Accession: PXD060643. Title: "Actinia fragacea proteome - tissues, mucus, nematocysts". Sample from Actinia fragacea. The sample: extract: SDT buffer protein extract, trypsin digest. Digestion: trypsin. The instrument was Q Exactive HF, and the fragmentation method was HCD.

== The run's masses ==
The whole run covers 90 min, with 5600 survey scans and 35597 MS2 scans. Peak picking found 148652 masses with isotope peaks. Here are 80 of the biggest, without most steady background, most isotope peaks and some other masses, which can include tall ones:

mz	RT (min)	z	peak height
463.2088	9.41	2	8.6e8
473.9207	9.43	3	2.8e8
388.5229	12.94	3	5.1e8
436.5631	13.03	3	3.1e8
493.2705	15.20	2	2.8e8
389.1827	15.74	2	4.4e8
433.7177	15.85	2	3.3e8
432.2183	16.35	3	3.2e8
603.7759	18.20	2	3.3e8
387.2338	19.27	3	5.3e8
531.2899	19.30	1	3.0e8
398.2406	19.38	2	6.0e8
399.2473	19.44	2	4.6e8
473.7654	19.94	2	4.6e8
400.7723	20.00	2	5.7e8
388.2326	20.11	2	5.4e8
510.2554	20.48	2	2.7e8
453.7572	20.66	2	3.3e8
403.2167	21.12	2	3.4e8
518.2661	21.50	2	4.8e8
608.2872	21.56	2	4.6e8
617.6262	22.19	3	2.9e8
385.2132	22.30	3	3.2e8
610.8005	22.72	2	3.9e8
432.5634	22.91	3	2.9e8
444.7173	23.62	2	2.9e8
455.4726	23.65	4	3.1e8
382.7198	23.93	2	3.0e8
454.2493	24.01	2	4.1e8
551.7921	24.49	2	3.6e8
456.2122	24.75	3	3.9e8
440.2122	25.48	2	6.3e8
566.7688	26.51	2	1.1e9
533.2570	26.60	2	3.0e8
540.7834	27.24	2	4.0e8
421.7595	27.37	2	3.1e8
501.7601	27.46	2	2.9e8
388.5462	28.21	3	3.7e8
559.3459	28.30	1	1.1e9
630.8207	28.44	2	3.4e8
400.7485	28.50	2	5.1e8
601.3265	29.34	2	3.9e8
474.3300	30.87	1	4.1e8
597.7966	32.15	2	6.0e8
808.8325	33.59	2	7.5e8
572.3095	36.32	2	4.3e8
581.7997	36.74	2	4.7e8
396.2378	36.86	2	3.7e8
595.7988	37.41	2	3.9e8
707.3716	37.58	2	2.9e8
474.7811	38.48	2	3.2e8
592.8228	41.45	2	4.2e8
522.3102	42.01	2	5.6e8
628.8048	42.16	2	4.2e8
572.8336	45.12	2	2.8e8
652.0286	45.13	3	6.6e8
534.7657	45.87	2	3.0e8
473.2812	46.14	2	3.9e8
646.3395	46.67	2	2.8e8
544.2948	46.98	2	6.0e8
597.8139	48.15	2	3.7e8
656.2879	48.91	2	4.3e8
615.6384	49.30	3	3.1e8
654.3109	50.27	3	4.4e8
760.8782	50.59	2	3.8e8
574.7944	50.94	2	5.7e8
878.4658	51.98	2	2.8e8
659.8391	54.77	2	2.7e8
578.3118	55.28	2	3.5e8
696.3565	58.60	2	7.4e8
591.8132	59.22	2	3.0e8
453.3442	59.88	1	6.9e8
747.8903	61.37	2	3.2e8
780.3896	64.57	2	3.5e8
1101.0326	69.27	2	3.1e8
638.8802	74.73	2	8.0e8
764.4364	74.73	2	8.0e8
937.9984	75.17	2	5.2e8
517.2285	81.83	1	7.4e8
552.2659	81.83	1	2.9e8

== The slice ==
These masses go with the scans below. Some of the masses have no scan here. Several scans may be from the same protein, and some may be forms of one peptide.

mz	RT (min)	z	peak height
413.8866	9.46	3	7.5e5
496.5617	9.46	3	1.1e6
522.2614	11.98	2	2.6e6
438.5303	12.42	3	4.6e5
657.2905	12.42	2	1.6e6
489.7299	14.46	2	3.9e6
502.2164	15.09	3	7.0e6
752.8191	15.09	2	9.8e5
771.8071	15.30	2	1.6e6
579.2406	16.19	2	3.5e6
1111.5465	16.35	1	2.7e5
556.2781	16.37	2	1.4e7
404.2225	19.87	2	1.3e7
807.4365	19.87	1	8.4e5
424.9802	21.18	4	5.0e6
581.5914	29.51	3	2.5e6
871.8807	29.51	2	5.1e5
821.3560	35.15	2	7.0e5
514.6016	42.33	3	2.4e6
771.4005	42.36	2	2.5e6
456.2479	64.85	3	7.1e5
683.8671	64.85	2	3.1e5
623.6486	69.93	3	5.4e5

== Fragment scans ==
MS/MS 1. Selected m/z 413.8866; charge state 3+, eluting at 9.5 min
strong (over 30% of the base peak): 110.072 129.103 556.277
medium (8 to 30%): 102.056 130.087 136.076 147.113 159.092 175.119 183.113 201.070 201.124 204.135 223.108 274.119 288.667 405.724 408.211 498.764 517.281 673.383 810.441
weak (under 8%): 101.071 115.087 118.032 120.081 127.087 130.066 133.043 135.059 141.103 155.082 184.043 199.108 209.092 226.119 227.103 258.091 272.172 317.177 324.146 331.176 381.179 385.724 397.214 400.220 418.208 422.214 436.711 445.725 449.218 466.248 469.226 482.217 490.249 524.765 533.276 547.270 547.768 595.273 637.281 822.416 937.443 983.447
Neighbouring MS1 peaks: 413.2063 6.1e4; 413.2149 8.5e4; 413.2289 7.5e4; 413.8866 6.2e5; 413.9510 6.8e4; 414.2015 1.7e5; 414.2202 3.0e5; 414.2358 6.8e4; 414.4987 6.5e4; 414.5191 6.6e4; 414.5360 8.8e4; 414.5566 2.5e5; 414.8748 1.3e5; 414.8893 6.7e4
Annotation: 110.072 imm. H; 129.103 y1-H2O; 130.087 y1-NH3; 133.043 imm. C(cam); 147.113 y1; 159.092 imm. W; 226.119 b2-H2O; 227.103 b2-NH3; 258.091 internal-PC(cam); 324.146 internal-WH; 397.214 y6-NH3++; 405.724 y6++; 408.211 parent-NH3+++; 482.217 b7-NH3++; 490.249 y7-NH3++; 498.764 y7++; 517.281 y4; 547.270 b8++; 547.768 y8-NH3++; 556.277 y8++; 595.273 internal-DWHR; 673.383 y5; 810.441 y6
Leading candidate: KDWHRPC(cam)LK
Probability: 0.99
Next best: none

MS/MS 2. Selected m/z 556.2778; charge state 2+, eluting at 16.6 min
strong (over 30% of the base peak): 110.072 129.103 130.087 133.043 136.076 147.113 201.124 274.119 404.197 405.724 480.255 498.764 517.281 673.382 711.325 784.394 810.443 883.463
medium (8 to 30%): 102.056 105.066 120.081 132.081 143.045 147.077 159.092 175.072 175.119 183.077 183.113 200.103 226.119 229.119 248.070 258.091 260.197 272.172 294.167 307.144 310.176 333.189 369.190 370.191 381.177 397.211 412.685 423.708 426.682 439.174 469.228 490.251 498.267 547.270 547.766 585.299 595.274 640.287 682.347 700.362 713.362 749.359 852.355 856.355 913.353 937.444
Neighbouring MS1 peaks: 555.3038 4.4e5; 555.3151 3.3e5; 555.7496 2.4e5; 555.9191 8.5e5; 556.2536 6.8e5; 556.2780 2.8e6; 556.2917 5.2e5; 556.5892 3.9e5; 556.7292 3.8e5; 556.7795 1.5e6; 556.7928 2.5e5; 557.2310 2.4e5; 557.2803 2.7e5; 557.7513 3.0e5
Compared with scan 1, this peptide measures about 128.10 Da lighter. Recurring here: that scan's y1, y4, y5, y6, y6++ and y7++.
Annotation: 110.072 imm. H; 129.103 y1-H2O; 130.087 y1-NH3; 133.043 imm. C(cam); 147.113 y1; 159.092 imm. W; 258.091 internal-PC(cam); 260.197 y2; 274.119 a2; 294.167 internal-HR; 397.211 y6-NH3++; 405.724 y6++; 426.682 b6++; 439.174 b3; 490.251 y7-NH3++; 498.764 y7++; 517.281 y4; 547.270 parent-H2O++; 547.766 parent-NH3++; 595.274 b4; 673.382 y5; 810.443 y6; 852.355 b6
Leading candidate: DWHRPC(cam)LK
Probability: 0.99
Next best: none

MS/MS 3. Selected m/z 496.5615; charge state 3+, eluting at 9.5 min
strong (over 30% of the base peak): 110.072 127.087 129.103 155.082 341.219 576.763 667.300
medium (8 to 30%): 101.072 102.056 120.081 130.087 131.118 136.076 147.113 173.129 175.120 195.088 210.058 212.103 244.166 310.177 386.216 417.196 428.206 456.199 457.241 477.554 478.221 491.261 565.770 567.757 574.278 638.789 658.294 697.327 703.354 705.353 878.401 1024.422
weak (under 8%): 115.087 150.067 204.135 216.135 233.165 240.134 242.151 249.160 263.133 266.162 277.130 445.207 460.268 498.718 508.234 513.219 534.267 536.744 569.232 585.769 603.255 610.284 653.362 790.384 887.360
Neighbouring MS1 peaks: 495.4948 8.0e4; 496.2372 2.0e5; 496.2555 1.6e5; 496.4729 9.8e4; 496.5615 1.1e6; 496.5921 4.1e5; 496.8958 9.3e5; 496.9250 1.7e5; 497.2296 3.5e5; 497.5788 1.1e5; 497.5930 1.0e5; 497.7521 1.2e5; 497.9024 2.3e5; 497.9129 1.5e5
Annotation: 102.056 imm. E; 110.072 imm. H; 120.081 imm. F; 127.087 a2; 136.076 imm. Y; 155.082 b2; 212.103 b3; 310.177 y2; 477.554 y14+++; 508.234 y9++; 534.267 y4; 536.744 y10++; 638.789 y12++; 658.294 y13-H2O++; 667.300 b8; 878.401 y8
Leading candidate: GPGGFGHGGTESHKY
Probability: 0.99
Next best: none

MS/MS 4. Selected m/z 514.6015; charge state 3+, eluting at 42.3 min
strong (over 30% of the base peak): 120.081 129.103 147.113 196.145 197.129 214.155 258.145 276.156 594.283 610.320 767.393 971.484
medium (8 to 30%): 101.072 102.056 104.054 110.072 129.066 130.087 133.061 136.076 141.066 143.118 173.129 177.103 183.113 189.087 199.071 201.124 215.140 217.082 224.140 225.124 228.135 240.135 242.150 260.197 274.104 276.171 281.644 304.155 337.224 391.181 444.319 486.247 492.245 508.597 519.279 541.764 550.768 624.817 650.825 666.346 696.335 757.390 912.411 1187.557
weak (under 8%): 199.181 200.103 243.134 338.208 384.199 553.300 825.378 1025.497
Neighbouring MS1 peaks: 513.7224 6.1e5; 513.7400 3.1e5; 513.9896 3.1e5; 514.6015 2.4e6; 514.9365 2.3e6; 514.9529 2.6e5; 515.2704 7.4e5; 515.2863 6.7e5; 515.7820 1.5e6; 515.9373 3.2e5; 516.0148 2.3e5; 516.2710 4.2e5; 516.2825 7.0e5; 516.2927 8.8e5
Annotation: 101.072 a1; 102.056 imm. E; 120.081 imm. F; 129.103 y1-H2O; 130.087 y1-NH3; 147.113 y1; 173.129 internal-LS-CO; 183.113 internal-LS-H2O; 189.087 internal-SE-CO; 199.071 internal-SE-H2O; 201.124 internal-LS; 214.155 a2; 217.082 internal-SE; 224.140 b2-H2O; 225.124 b2-NH3; 242.150 b2; 258.145 y2-H2O; 274.104 internal-SEG; 276.156 y2; 276.171 internal-FK; 337.224 b3-H2O; 338.208 b3-NH3; 384.199 y6++; 391.181 y3; 486.247 y8++; 492.245 internal-TFKD; 508.597 parent-H2O+++; 519.279 y4; 541.764 y9-H2O++; 550.768 y9++; 553.300 b5-H2O; 594.283 y10++; 610.320 b6-H2O; 624.817 b11-H2O++; 650.825 y11++; 666.346 y5; 757.390 b7-H2O; 767.393 y6; 971.484 y8; 1187.557 y10
Leading candidate: QLLSEGFTFKDEK
Probability: 0.99
Next best: none

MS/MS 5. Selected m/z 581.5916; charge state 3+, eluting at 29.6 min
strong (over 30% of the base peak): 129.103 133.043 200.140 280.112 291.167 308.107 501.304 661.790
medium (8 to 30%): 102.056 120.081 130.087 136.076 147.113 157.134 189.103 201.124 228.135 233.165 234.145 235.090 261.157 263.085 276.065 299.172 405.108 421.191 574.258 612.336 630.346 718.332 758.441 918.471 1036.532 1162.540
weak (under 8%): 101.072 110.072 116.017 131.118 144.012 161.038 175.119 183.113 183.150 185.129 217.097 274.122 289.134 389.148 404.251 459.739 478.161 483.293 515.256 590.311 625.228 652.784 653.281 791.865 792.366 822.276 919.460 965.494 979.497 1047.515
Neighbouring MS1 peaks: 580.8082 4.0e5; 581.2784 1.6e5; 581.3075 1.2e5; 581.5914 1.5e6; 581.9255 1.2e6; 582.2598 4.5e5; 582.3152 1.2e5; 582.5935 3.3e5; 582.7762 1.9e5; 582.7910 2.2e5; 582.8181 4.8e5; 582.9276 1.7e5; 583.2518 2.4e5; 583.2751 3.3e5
Annotation: 102.056 imm. E; 120.081 imm. F; 129.103 y1-H2O; 130.087 y1-NH3; 133.043 a1; 147.113 y1; 234.145 y2; 274.122 internal-IC(cam); 276.065 internal-C(cam)D; 280.112 a2; 289.134 internal-C(cam)K; 291.167 y3; 308.107 b2; 389.148 internal-IC(cam)D; 404.251 y4; 405.108 internal-C(cam)DE; 421.191 b3; 459.739 y8++; 483.293 y5-H2O; 501.304 y5; 515.256 y9-H2O++; 612.336 y6-H2O; 630.346 y6; 652.784 y11-H2O++; 653.281 y11-NH3++; 661.790 y11++; 718.332 y12++; 758.441 y7; 791.865 y13++; 792.366 y13++ 13C; 918.471 y8; 1047.515 y9; 1162.540 y10
Leading candidate: C(cam)FIC(cam)DEC(cam)KEPIGSK
Probability: 0.99
Next best: none

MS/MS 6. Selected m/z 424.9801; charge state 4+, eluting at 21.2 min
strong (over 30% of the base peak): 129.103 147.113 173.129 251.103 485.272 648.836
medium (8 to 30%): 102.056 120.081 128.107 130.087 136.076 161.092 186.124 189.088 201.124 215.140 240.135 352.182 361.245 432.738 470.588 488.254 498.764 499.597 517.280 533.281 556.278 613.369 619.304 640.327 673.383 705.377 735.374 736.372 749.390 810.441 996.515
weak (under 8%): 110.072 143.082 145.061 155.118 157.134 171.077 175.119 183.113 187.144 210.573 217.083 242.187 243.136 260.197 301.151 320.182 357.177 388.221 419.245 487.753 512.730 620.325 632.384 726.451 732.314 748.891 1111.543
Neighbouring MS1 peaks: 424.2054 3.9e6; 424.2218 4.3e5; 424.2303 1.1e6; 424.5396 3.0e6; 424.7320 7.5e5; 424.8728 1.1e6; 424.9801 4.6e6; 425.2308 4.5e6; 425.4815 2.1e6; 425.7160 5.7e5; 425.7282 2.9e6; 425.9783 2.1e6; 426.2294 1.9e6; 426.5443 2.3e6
Relative to scan 1, this peptide measures about 457.25 Da heavier. The peaks in common include that scan's y1, y4, y5, y6, y7++ and y8++.
Annotation: 110.072 imm. H; 129.103 y1-H2O; 130.087 y1-NH3; 147.113 y1; 161.092 internal-TS-CO; 171.077 internal-TS-H2O; 173.129 a2; 183.113 b2-H2O; 186.124 internal-GK; 189.088 internal-TS; 201.124 b2; 242.187 y2-H2O; 260.197 y2; 301.151 internal-GKD; 470.588 y11+++; 498.764 y7++; 499.597 y12+++; 517.280 y4; 533.281 y13+++; 556.278 y8++; 620.325 y9++; 640.327 y10-NH3++; 648.836 y10++; 673.383 y5; 705.377 y11++; 748.891 y12++; 749.390 y12++ 13C; 810.441 y6; 996.515 y7; 1111.543 y8
Leading candidate: VTSLGKDWHRPC(cam)LK
Probability: 0.99
Next best: none

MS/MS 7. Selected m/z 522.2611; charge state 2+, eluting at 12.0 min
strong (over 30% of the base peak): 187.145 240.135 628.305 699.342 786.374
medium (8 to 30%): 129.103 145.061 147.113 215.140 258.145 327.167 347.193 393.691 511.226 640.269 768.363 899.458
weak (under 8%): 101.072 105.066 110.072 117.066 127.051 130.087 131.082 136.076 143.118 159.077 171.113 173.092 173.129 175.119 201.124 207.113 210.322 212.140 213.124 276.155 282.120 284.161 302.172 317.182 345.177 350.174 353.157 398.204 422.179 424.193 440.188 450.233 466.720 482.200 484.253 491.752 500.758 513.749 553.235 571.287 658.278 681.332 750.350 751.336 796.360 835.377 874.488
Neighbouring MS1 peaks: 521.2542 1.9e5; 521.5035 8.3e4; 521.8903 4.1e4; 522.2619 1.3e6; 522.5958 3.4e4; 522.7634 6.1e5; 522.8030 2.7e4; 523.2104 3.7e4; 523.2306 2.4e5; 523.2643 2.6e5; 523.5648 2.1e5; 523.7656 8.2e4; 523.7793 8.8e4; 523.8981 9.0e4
Annotation: 110.072 imm. H; 117.066 a1; 129.103 y1-H2O; 130.087 y1-NH3; 131.082 internal-SA-CO; 145.061 b1; 147.113 y1; 159.077 internal-SA; 173.129 internal-LS-CO; 201.124 internal-LS; 240.135 b2-H2O; 258.145 b2; 276.155 y2; 282.120 internal-GSH; 317.182 a3; 327.167 b3-H2O; 345.177 b3; 347.193 y3; 350.174 y7++; 353.157 internal-AGSH; 393.691 y8++; 398.204 b4-H2O; 450.233 y9++; 484.253 y4; 513.749 parent-NH3++; 571.287 y5; 628.305 y6; 681.332 y7-H2O; 699.342 y7; 750.350 b8-H2O; 768.363 b8; 786.374 y8; 899.458 y9
Leading candidate: (carb)-TLSAGSHAEK
Probability: 0.90
Next best: none

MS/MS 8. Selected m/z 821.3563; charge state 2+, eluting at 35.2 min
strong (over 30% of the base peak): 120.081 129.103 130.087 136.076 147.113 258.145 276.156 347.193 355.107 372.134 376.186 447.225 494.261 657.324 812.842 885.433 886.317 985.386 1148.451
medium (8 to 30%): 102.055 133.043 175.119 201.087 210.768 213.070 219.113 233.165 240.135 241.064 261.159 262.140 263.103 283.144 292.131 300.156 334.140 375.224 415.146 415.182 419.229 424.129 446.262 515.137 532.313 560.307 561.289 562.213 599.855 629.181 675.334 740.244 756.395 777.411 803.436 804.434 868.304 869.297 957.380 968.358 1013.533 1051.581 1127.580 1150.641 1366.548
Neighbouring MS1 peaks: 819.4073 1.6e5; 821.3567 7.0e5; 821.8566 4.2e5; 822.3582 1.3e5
Annotation: 102.055 imm. E; 120.081 imm. F; 129.103 y1-H2O; 130.087 y1-NH3; 133.043 imm. C(cam); 136.076 imm. Y; 147.113 y1; 201.087 internal-AE; 213.070 a2; 219.113 internal-FA; 241.064 b2; 258.145 y2-H2O; 276.156 y2; 347.193 y3; 355.107 b3; 372.134 internal-PNC(cam); 494.261 y4; 515.137 b4; 629.181 b5; 657.324 y5; 740.244 b6-NH3; 756.395 y6; 812.842 parent-NH3++; 868.304 b7-H2O; 869.297 b7-NH3; 885.433 y7; 886.317 b7; 968.358 b8-NH3; 985.386 b8; 1013.533 y8; 1127.580 y9; 1148.451 b9; 1366.548 b11
Leading candidate: C(pyrocam)PNC(cam)NKEVYFAEK
Probability: 0.75
Next best: none

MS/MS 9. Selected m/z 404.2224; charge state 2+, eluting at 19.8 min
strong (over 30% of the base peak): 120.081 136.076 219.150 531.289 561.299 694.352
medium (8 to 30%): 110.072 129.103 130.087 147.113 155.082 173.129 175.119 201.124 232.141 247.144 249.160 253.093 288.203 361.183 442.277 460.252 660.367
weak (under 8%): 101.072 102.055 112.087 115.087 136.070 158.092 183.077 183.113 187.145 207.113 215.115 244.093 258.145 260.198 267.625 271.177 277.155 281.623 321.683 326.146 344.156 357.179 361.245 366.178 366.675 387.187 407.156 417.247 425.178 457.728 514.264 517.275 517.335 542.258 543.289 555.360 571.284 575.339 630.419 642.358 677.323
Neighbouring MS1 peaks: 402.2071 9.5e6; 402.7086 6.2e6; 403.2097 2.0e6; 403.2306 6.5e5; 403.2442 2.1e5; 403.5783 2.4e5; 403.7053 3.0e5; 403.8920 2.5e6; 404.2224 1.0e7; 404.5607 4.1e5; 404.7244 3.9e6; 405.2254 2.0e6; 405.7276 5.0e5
Annotation: 102.055 imm. E; 112.087 imm. R-NH3; 120.081 imm. F; 158.092 y1-NH3; 173.129 internal-VT-CO; 175.119 y1; 183.113 internal-VT-H2O; 201.124 internal-VT; 215.115 y2-NH3; 219.150 a2; 232.141 y2; 247.144 b2; 321.683 y6-H2O++; 344.156 y3-NH3; 361.183 y3; 387.187 internal-TVEG; 460.252 y4; 543.289 y5-H2O; 561.299 y5; 642.358 y6-H2O; 660.367 y6
Leading candidate: FVTVEGR
Probability: 0.99
Next best: none

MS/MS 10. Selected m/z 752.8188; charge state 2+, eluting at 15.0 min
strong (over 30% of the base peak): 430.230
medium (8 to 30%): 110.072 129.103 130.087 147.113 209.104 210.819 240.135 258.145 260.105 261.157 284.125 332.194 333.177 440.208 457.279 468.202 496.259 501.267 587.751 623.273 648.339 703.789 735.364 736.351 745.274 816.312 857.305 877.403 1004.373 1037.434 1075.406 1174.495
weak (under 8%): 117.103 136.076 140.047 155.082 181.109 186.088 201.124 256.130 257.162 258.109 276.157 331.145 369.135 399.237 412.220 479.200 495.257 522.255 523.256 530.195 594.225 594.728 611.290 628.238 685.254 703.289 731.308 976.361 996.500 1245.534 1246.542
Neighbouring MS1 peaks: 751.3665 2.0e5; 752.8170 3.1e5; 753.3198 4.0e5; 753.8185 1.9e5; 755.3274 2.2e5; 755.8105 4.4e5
Annotation: 110.072 imm. H; 129.103 y1-H2O; 130.087 y1-NH3; 147.113 y1; 155.082 internal-PG; 181.109 internal-AH-CO; 209.104 internal-AH; 258.145 y2-H2O; 260.105 b2; 276.157 y2; 284.125 internal-PGE; 331.145 b3; 333.177 y3; 369.135 internal-C(cam)AH; 412.220 y4-H2O; 430.230 y4; 440.208 a4; 468.202 b4; 501.267 y5; 587.751 y11++; 623.273 y12++; 628.238 b5; 648.339 y6; 685.254 b6; 703.289 y13++; 703.789 y13++ 13C; 857.305 b8; 877.403 y9; 1004.373 b9; 1037.434 y10; 1075.406 b10; 1174.495 y11; 1245.534 y12; 1246.542 y12 13C
Leading candidate: VC(cam)AHC(cam)GGDFAPGEK
Probability: 0.99
Next best: none

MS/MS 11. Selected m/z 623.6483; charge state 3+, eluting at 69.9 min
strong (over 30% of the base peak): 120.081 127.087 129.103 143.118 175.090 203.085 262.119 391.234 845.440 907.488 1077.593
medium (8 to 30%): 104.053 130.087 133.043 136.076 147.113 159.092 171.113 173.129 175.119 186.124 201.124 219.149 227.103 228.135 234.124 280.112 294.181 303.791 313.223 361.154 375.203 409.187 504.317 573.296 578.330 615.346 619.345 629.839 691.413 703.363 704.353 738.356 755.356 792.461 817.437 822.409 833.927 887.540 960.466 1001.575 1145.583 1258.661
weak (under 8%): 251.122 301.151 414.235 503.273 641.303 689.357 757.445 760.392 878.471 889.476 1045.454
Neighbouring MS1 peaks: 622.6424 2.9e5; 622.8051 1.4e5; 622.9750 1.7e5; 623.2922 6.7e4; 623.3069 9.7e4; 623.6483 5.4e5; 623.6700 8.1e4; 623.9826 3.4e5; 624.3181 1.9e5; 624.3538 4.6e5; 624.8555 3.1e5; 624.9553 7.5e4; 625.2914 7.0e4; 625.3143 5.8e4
Annotation: 104.053 imm. M; 120.081 imm. F; 129.103 y1-H2O; 130.087 y1-NH3; 147.113 y1; 175.090 a2; 203.085 b2; 294.181 y2; 301.151 internal-GKD; 375.203 internal-NFL; 391.234 y3; 409.187 internal-FNF; 414.235 internal-LGKD; 504.317 y4; 573.296 y10++; 619.345 y5; 629.839 y11++; 760.392 y13++; 833.927 y14++; 845.440 y7; 960.466 y8; 1145.583 y10; 1258.661 y11
Leading candidate: AMFNFLGKDPEDLPFK
Probability: 0.99
Next best: none
Looks chimeric with: GIGLDTIGNFIK (2+), giving 171.113 b2; 228.135 b3; 578.330 y5; 691.413 y6; 792.461 y7; 907.488 y8; 1077.593 y10

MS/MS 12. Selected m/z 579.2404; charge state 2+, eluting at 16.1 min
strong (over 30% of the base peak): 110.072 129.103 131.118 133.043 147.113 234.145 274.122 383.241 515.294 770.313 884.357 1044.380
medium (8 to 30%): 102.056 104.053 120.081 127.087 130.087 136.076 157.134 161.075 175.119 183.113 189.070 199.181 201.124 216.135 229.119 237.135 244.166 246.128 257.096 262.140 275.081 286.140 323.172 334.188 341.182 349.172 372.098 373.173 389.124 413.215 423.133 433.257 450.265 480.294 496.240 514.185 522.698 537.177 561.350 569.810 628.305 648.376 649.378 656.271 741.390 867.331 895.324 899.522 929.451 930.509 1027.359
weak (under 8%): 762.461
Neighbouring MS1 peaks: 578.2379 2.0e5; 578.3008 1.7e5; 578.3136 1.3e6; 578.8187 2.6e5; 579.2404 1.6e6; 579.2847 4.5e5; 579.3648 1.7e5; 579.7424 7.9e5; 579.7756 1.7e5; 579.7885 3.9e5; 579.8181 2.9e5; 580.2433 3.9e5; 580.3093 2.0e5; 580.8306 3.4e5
Annotation: 120.081 imm. F; 129.103 y1-H2O; 130.087 y1-NH3; 133.043 imm. C(cam); 147.113 y1; 216.135 y2-H2O; 234.145 y2; 246.128 a2; 274.122 b2; 349.172 y3; 389.124 internal-C(cam)NN; 423.133 internal-C(cam)FD; 496.240 y4; 514.185 y8-NH3++; 522.698 y8++; 537.177 internal-NC(cam)FD; 656.271 y5; 770.313 y6; 867.331 y7-NH3; 884.357 y7; 1027.359 y8-NH3; 1044.380 y8
Leading candidate: LC(cam)NNC(cam)FDSK
Probability: 0.99
Next best: none

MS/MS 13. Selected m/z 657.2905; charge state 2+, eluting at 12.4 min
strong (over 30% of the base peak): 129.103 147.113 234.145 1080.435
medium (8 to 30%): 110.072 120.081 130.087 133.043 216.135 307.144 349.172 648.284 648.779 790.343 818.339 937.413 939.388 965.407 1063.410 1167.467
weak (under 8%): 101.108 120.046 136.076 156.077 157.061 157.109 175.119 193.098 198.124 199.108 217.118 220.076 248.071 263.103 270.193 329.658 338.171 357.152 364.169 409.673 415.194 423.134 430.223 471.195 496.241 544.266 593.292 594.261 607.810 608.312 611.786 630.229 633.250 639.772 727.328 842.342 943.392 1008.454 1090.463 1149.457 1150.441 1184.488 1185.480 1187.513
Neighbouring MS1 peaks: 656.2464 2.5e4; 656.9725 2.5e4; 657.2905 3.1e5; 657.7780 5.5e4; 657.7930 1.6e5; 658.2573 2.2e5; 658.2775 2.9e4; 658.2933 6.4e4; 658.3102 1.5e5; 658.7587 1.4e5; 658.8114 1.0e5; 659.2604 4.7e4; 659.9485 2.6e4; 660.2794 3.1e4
Relative to scan 12, the neutral mass is about 156.10 Da heavier. Recurring here: scan 12's y1, y2, y3 and y4. Moved by the same mass: scan 12's b2 to 430.223 (b3 here).
Annotation: 101.108 imm. K; 120.081 imm. F; 129.103 y1-H2O; 130.087 y1-NH3; 133.043 imm. C(cam); 147.113 y1; 216.135 y2-H2O; 217.118 y2-NH3; 234.145 y2; 263.103 internal-FD; 270.193 b2; 329.658 b5++; 349.172 y3; 409.673 b6++; 423.134 internal-C(cam)FD; 430.223 b3; 496.241 y4; 544.266 b4; 648.284 parent-H2O++; 648.779 parent-NH3++; 790.343 a6; 818.339 b6; 937.413 a7; 965.407 b7; 1063.410 b8-NH3; 1080.435 b8; 1149.457 b9-H2O; 1150.441 b9-NH3; 1167.467 b9
Leading candidate: RLC(cam)NNC(cam)FDSK
Probability: 0.99
Next best: none

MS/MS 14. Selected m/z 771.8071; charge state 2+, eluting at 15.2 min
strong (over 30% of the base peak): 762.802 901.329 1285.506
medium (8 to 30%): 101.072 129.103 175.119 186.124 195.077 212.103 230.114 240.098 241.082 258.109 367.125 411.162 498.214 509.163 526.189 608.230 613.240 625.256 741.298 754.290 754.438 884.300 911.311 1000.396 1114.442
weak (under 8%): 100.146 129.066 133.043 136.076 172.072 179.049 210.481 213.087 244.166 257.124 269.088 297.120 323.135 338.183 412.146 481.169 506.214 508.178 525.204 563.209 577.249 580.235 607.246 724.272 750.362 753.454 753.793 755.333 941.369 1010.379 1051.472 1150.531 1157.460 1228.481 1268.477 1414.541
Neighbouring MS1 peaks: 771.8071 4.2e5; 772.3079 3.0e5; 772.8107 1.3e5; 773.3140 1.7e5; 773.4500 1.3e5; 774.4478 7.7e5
Annotation: 101.072 a1; 133.043 imm. C(cam); 136.076 imm. Y; 172.072 internal-GN; 175.119 y1; 230.114 a2; 240.098 b2-H2O; 241.082 b2-NH3; 258.109 b2; 297.120 b3-H2O; 338.183 y2; 411.162 b4-H2O; 412.146 b4-NH3; 498.214 y3; 525.204 b5-H2O; 526.189 b5-NH3; 613.240 y4; 625.256 b6-NH3; 724.272 y5-NH3; 741.298 y5; 762.802 parent-H2O++; 884.300 y6-NH3; 901.329 y6; 1000.396 y7; 1114.442 y8; 1228.481 y9; 1268.477 y10-NH3; 1285.506 y10; 1414.541 y11
Leading candidate: QEGNNVC(cam)QDC(cam)YR
Probability: 0.99
Next best: none

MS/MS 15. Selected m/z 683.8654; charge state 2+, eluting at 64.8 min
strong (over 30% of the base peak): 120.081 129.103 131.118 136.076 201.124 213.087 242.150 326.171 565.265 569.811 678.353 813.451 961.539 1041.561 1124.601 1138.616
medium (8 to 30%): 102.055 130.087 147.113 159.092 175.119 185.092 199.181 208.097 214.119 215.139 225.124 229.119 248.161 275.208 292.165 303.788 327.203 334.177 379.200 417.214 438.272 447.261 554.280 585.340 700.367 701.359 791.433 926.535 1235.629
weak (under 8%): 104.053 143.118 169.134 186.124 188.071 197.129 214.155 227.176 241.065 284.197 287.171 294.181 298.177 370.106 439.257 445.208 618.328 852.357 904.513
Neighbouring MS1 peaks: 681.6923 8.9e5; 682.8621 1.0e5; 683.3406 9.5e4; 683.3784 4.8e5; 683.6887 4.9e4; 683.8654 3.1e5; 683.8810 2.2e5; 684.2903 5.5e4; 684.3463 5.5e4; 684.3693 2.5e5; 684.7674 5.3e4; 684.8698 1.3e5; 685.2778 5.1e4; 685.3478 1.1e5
Annotation: 120.081 imm. F; 129.103 y1-H2O; 130.087 y1-NH3; 136.076 imm. Y; 147.113 y1; 185.092 internal-PD-CO; 199.181 internal-II-CO; 201.124 a2; 213.087 internal-PD; 227.176 internal-II; 229.119 b2; 275.208 y2; 292.165 internal-YK; 298.177 a3; 326.171 b3; 438.272 y3; 439.257 internal-IPDI; 554.280 b5; 569.811 y9++; 585.340 y4; 700.367 y5; 813.451 y6; 926.535 y7; 1041.561 y8; 1138.616 y9
Leading candidate: DIPDIIDFYKK
Probability: 0.99
Next best: none

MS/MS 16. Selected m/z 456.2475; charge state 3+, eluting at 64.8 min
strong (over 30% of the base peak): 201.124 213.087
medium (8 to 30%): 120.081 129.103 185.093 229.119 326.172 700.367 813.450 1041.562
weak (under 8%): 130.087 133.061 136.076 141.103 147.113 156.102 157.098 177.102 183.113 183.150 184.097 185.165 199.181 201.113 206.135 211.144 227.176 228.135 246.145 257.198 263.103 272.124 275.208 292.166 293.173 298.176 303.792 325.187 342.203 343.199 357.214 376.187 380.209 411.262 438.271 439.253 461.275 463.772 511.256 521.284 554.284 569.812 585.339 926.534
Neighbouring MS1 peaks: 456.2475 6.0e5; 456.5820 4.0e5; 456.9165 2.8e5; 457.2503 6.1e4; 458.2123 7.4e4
Same neutral mass as scan 15, in a different charge state and at about the same time. The peaks in common include that scan's y2, y3, y4, y5, y6, y7, y8 and y9++.
Annotation: 120.081 imm. F; 129.103 y1-H2O; 130.087 y1-NH3; 136.076 imm. Y; 147.113 y1; 183.150 internal-IP-CO; 185.093 internal-PD-CO; 199.181 internal-II-CO; 201.124 a2; 211.144 internal-IP; 213.087 internal-PD; 227.176 internal-II; 229.119 b2; 257.198 y2-H2O; 263.103 internal-DF; 275.208 y2; 292.166 internal-YK; 293.173 y4++; 298.176 a3; 326.172 b3; 342.203 internal-DII; 376.187 internal-IDF; 380.209 y9+++; 438.271 y3; 439.253 internal-IPDI; 463.772 y7++; 521.284 y8++; 554.284 b5; 569.812 y9++; 585.339 y4; 700.367 y5; 813.450 y6; 926.534 y7; 1041.562 y8
Leading candidate: DIPDIIDFYKK
Probability: 0.99
Next best: none

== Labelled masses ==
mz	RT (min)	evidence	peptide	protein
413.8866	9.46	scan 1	KDWHRPC(cam)LK	Cysteine-rich protein 2-like (A0A6P8I2K4)
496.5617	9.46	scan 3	GPGGFGHGGTESHKY	Cysteine-rich protein 2-like (A0A6P8I2K4)
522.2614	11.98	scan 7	(carb)-TLSAGSHAEK	Cysteine-rich protein 2-like (A0A6P8I2K4)
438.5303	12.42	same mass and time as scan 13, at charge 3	RLC(cam)NNC(cam)FDSK	Testin-like (A0A6P8IHD7)
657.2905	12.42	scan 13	RLC(cam)NNC(cam)FDSK	Testin-like (A0A6P8IHD7)
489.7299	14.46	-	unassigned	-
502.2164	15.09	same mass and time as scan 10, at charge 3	VC(cam)AHC(cam)GGDFAPGEK	Testin-like (A0A6P8IHD7)
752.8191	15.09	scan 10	VC(cam)AHC(cam)GGDFAPGEK	Testin-like (A0A6P8IHD7)
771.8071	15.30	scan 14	QEGNNVC(cam)QDC(cam)YR	Testin-like (A0A6P8IHD7)
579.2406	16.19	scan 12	LC(cam)NNC(cam)FDSK	Testin-like (A0A6P8IHD7)
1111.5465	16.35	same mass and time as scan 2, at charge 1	DWHRPC(cam)LK	Cysteine-rich protein 2-like (A0A6P8I2K4)
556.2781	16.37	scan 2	DWHRPC(cam)LK	Cysteine-rich protein 2-like (A0A6P8I2K4)
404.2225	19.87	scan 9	FVTVEGR	Testin-like (A0A6P8IHD7)
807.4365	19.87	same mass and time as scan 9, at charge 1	FVTVEGR	Testin-like (A0A6P8IHD7)
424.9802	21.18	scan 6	VTSLGKDWHRPC(cam)LK	Cysteine-rich protein 2-like (A0A6P8I2K4)
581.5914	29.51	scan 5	C(cam)FIC(cam)DEC(cam)KEPIGSK	Testin-like (A0A6P8IHD7)
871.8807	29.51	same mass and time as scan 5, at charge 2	C(cam)FIC(cam)DEC(cam)KEPIGSK	Testin-like (A0A6P8IHD7)
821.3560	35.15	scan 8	C(pyrocam)PNC(cam)NKEVYFAEK (uncertain)	Cysteine-rich protein 2-like (A0A6P8I2K4), if the peptide is right
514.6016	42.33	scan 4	QLLSEGFTFKDEK	Testin-like (A0A6P8IHD7)
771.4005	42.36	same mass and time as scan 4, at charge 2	QLLSEGFTFKDEK	Testin-like (A0A6P8IHD7)
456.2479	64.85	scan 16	DIPDIIDFYKK	Adapter molecule crk-like (A0A6P8J5I7)
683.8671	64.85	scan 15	DIPDIIDFYKK	Adapter molecule crk-like (A0A6P8J5I7)
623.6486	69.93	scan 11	AMFNFLGKDPEDLPFK	Adapter molecule crk-like (A0A6P8J5I7)

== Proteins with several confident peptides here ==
- Scans 1, 2, 3, 6 and 7: 5 peptides of Cysteine-rich protein 2-like (LOC116297631, A0A6P8I2K4, Actinia tenebrosa). These scans cover residues 98-111, 118-127 and 143-157 of its 157 residues. Scan 8 may belong here too.
- Scans 4, 5, 9, 10, 12, 13 and 14: 7 peptides of Testin-like (LOC116301241, A0A6P8IHD7, Actinia tenebrosa). These scans cover residues 297-303, 352-364, 378-391, 404-417, 426-435 and 481-492 of its 553 residues.
- Scans 11, 15 and 16: 2 peptides of Adapter molecule crk-like (LOC116308625, A0A6P8J5I7, Actinia tenebrosa). These scans cover residues 74-84 and 108-123 of its 260 residues.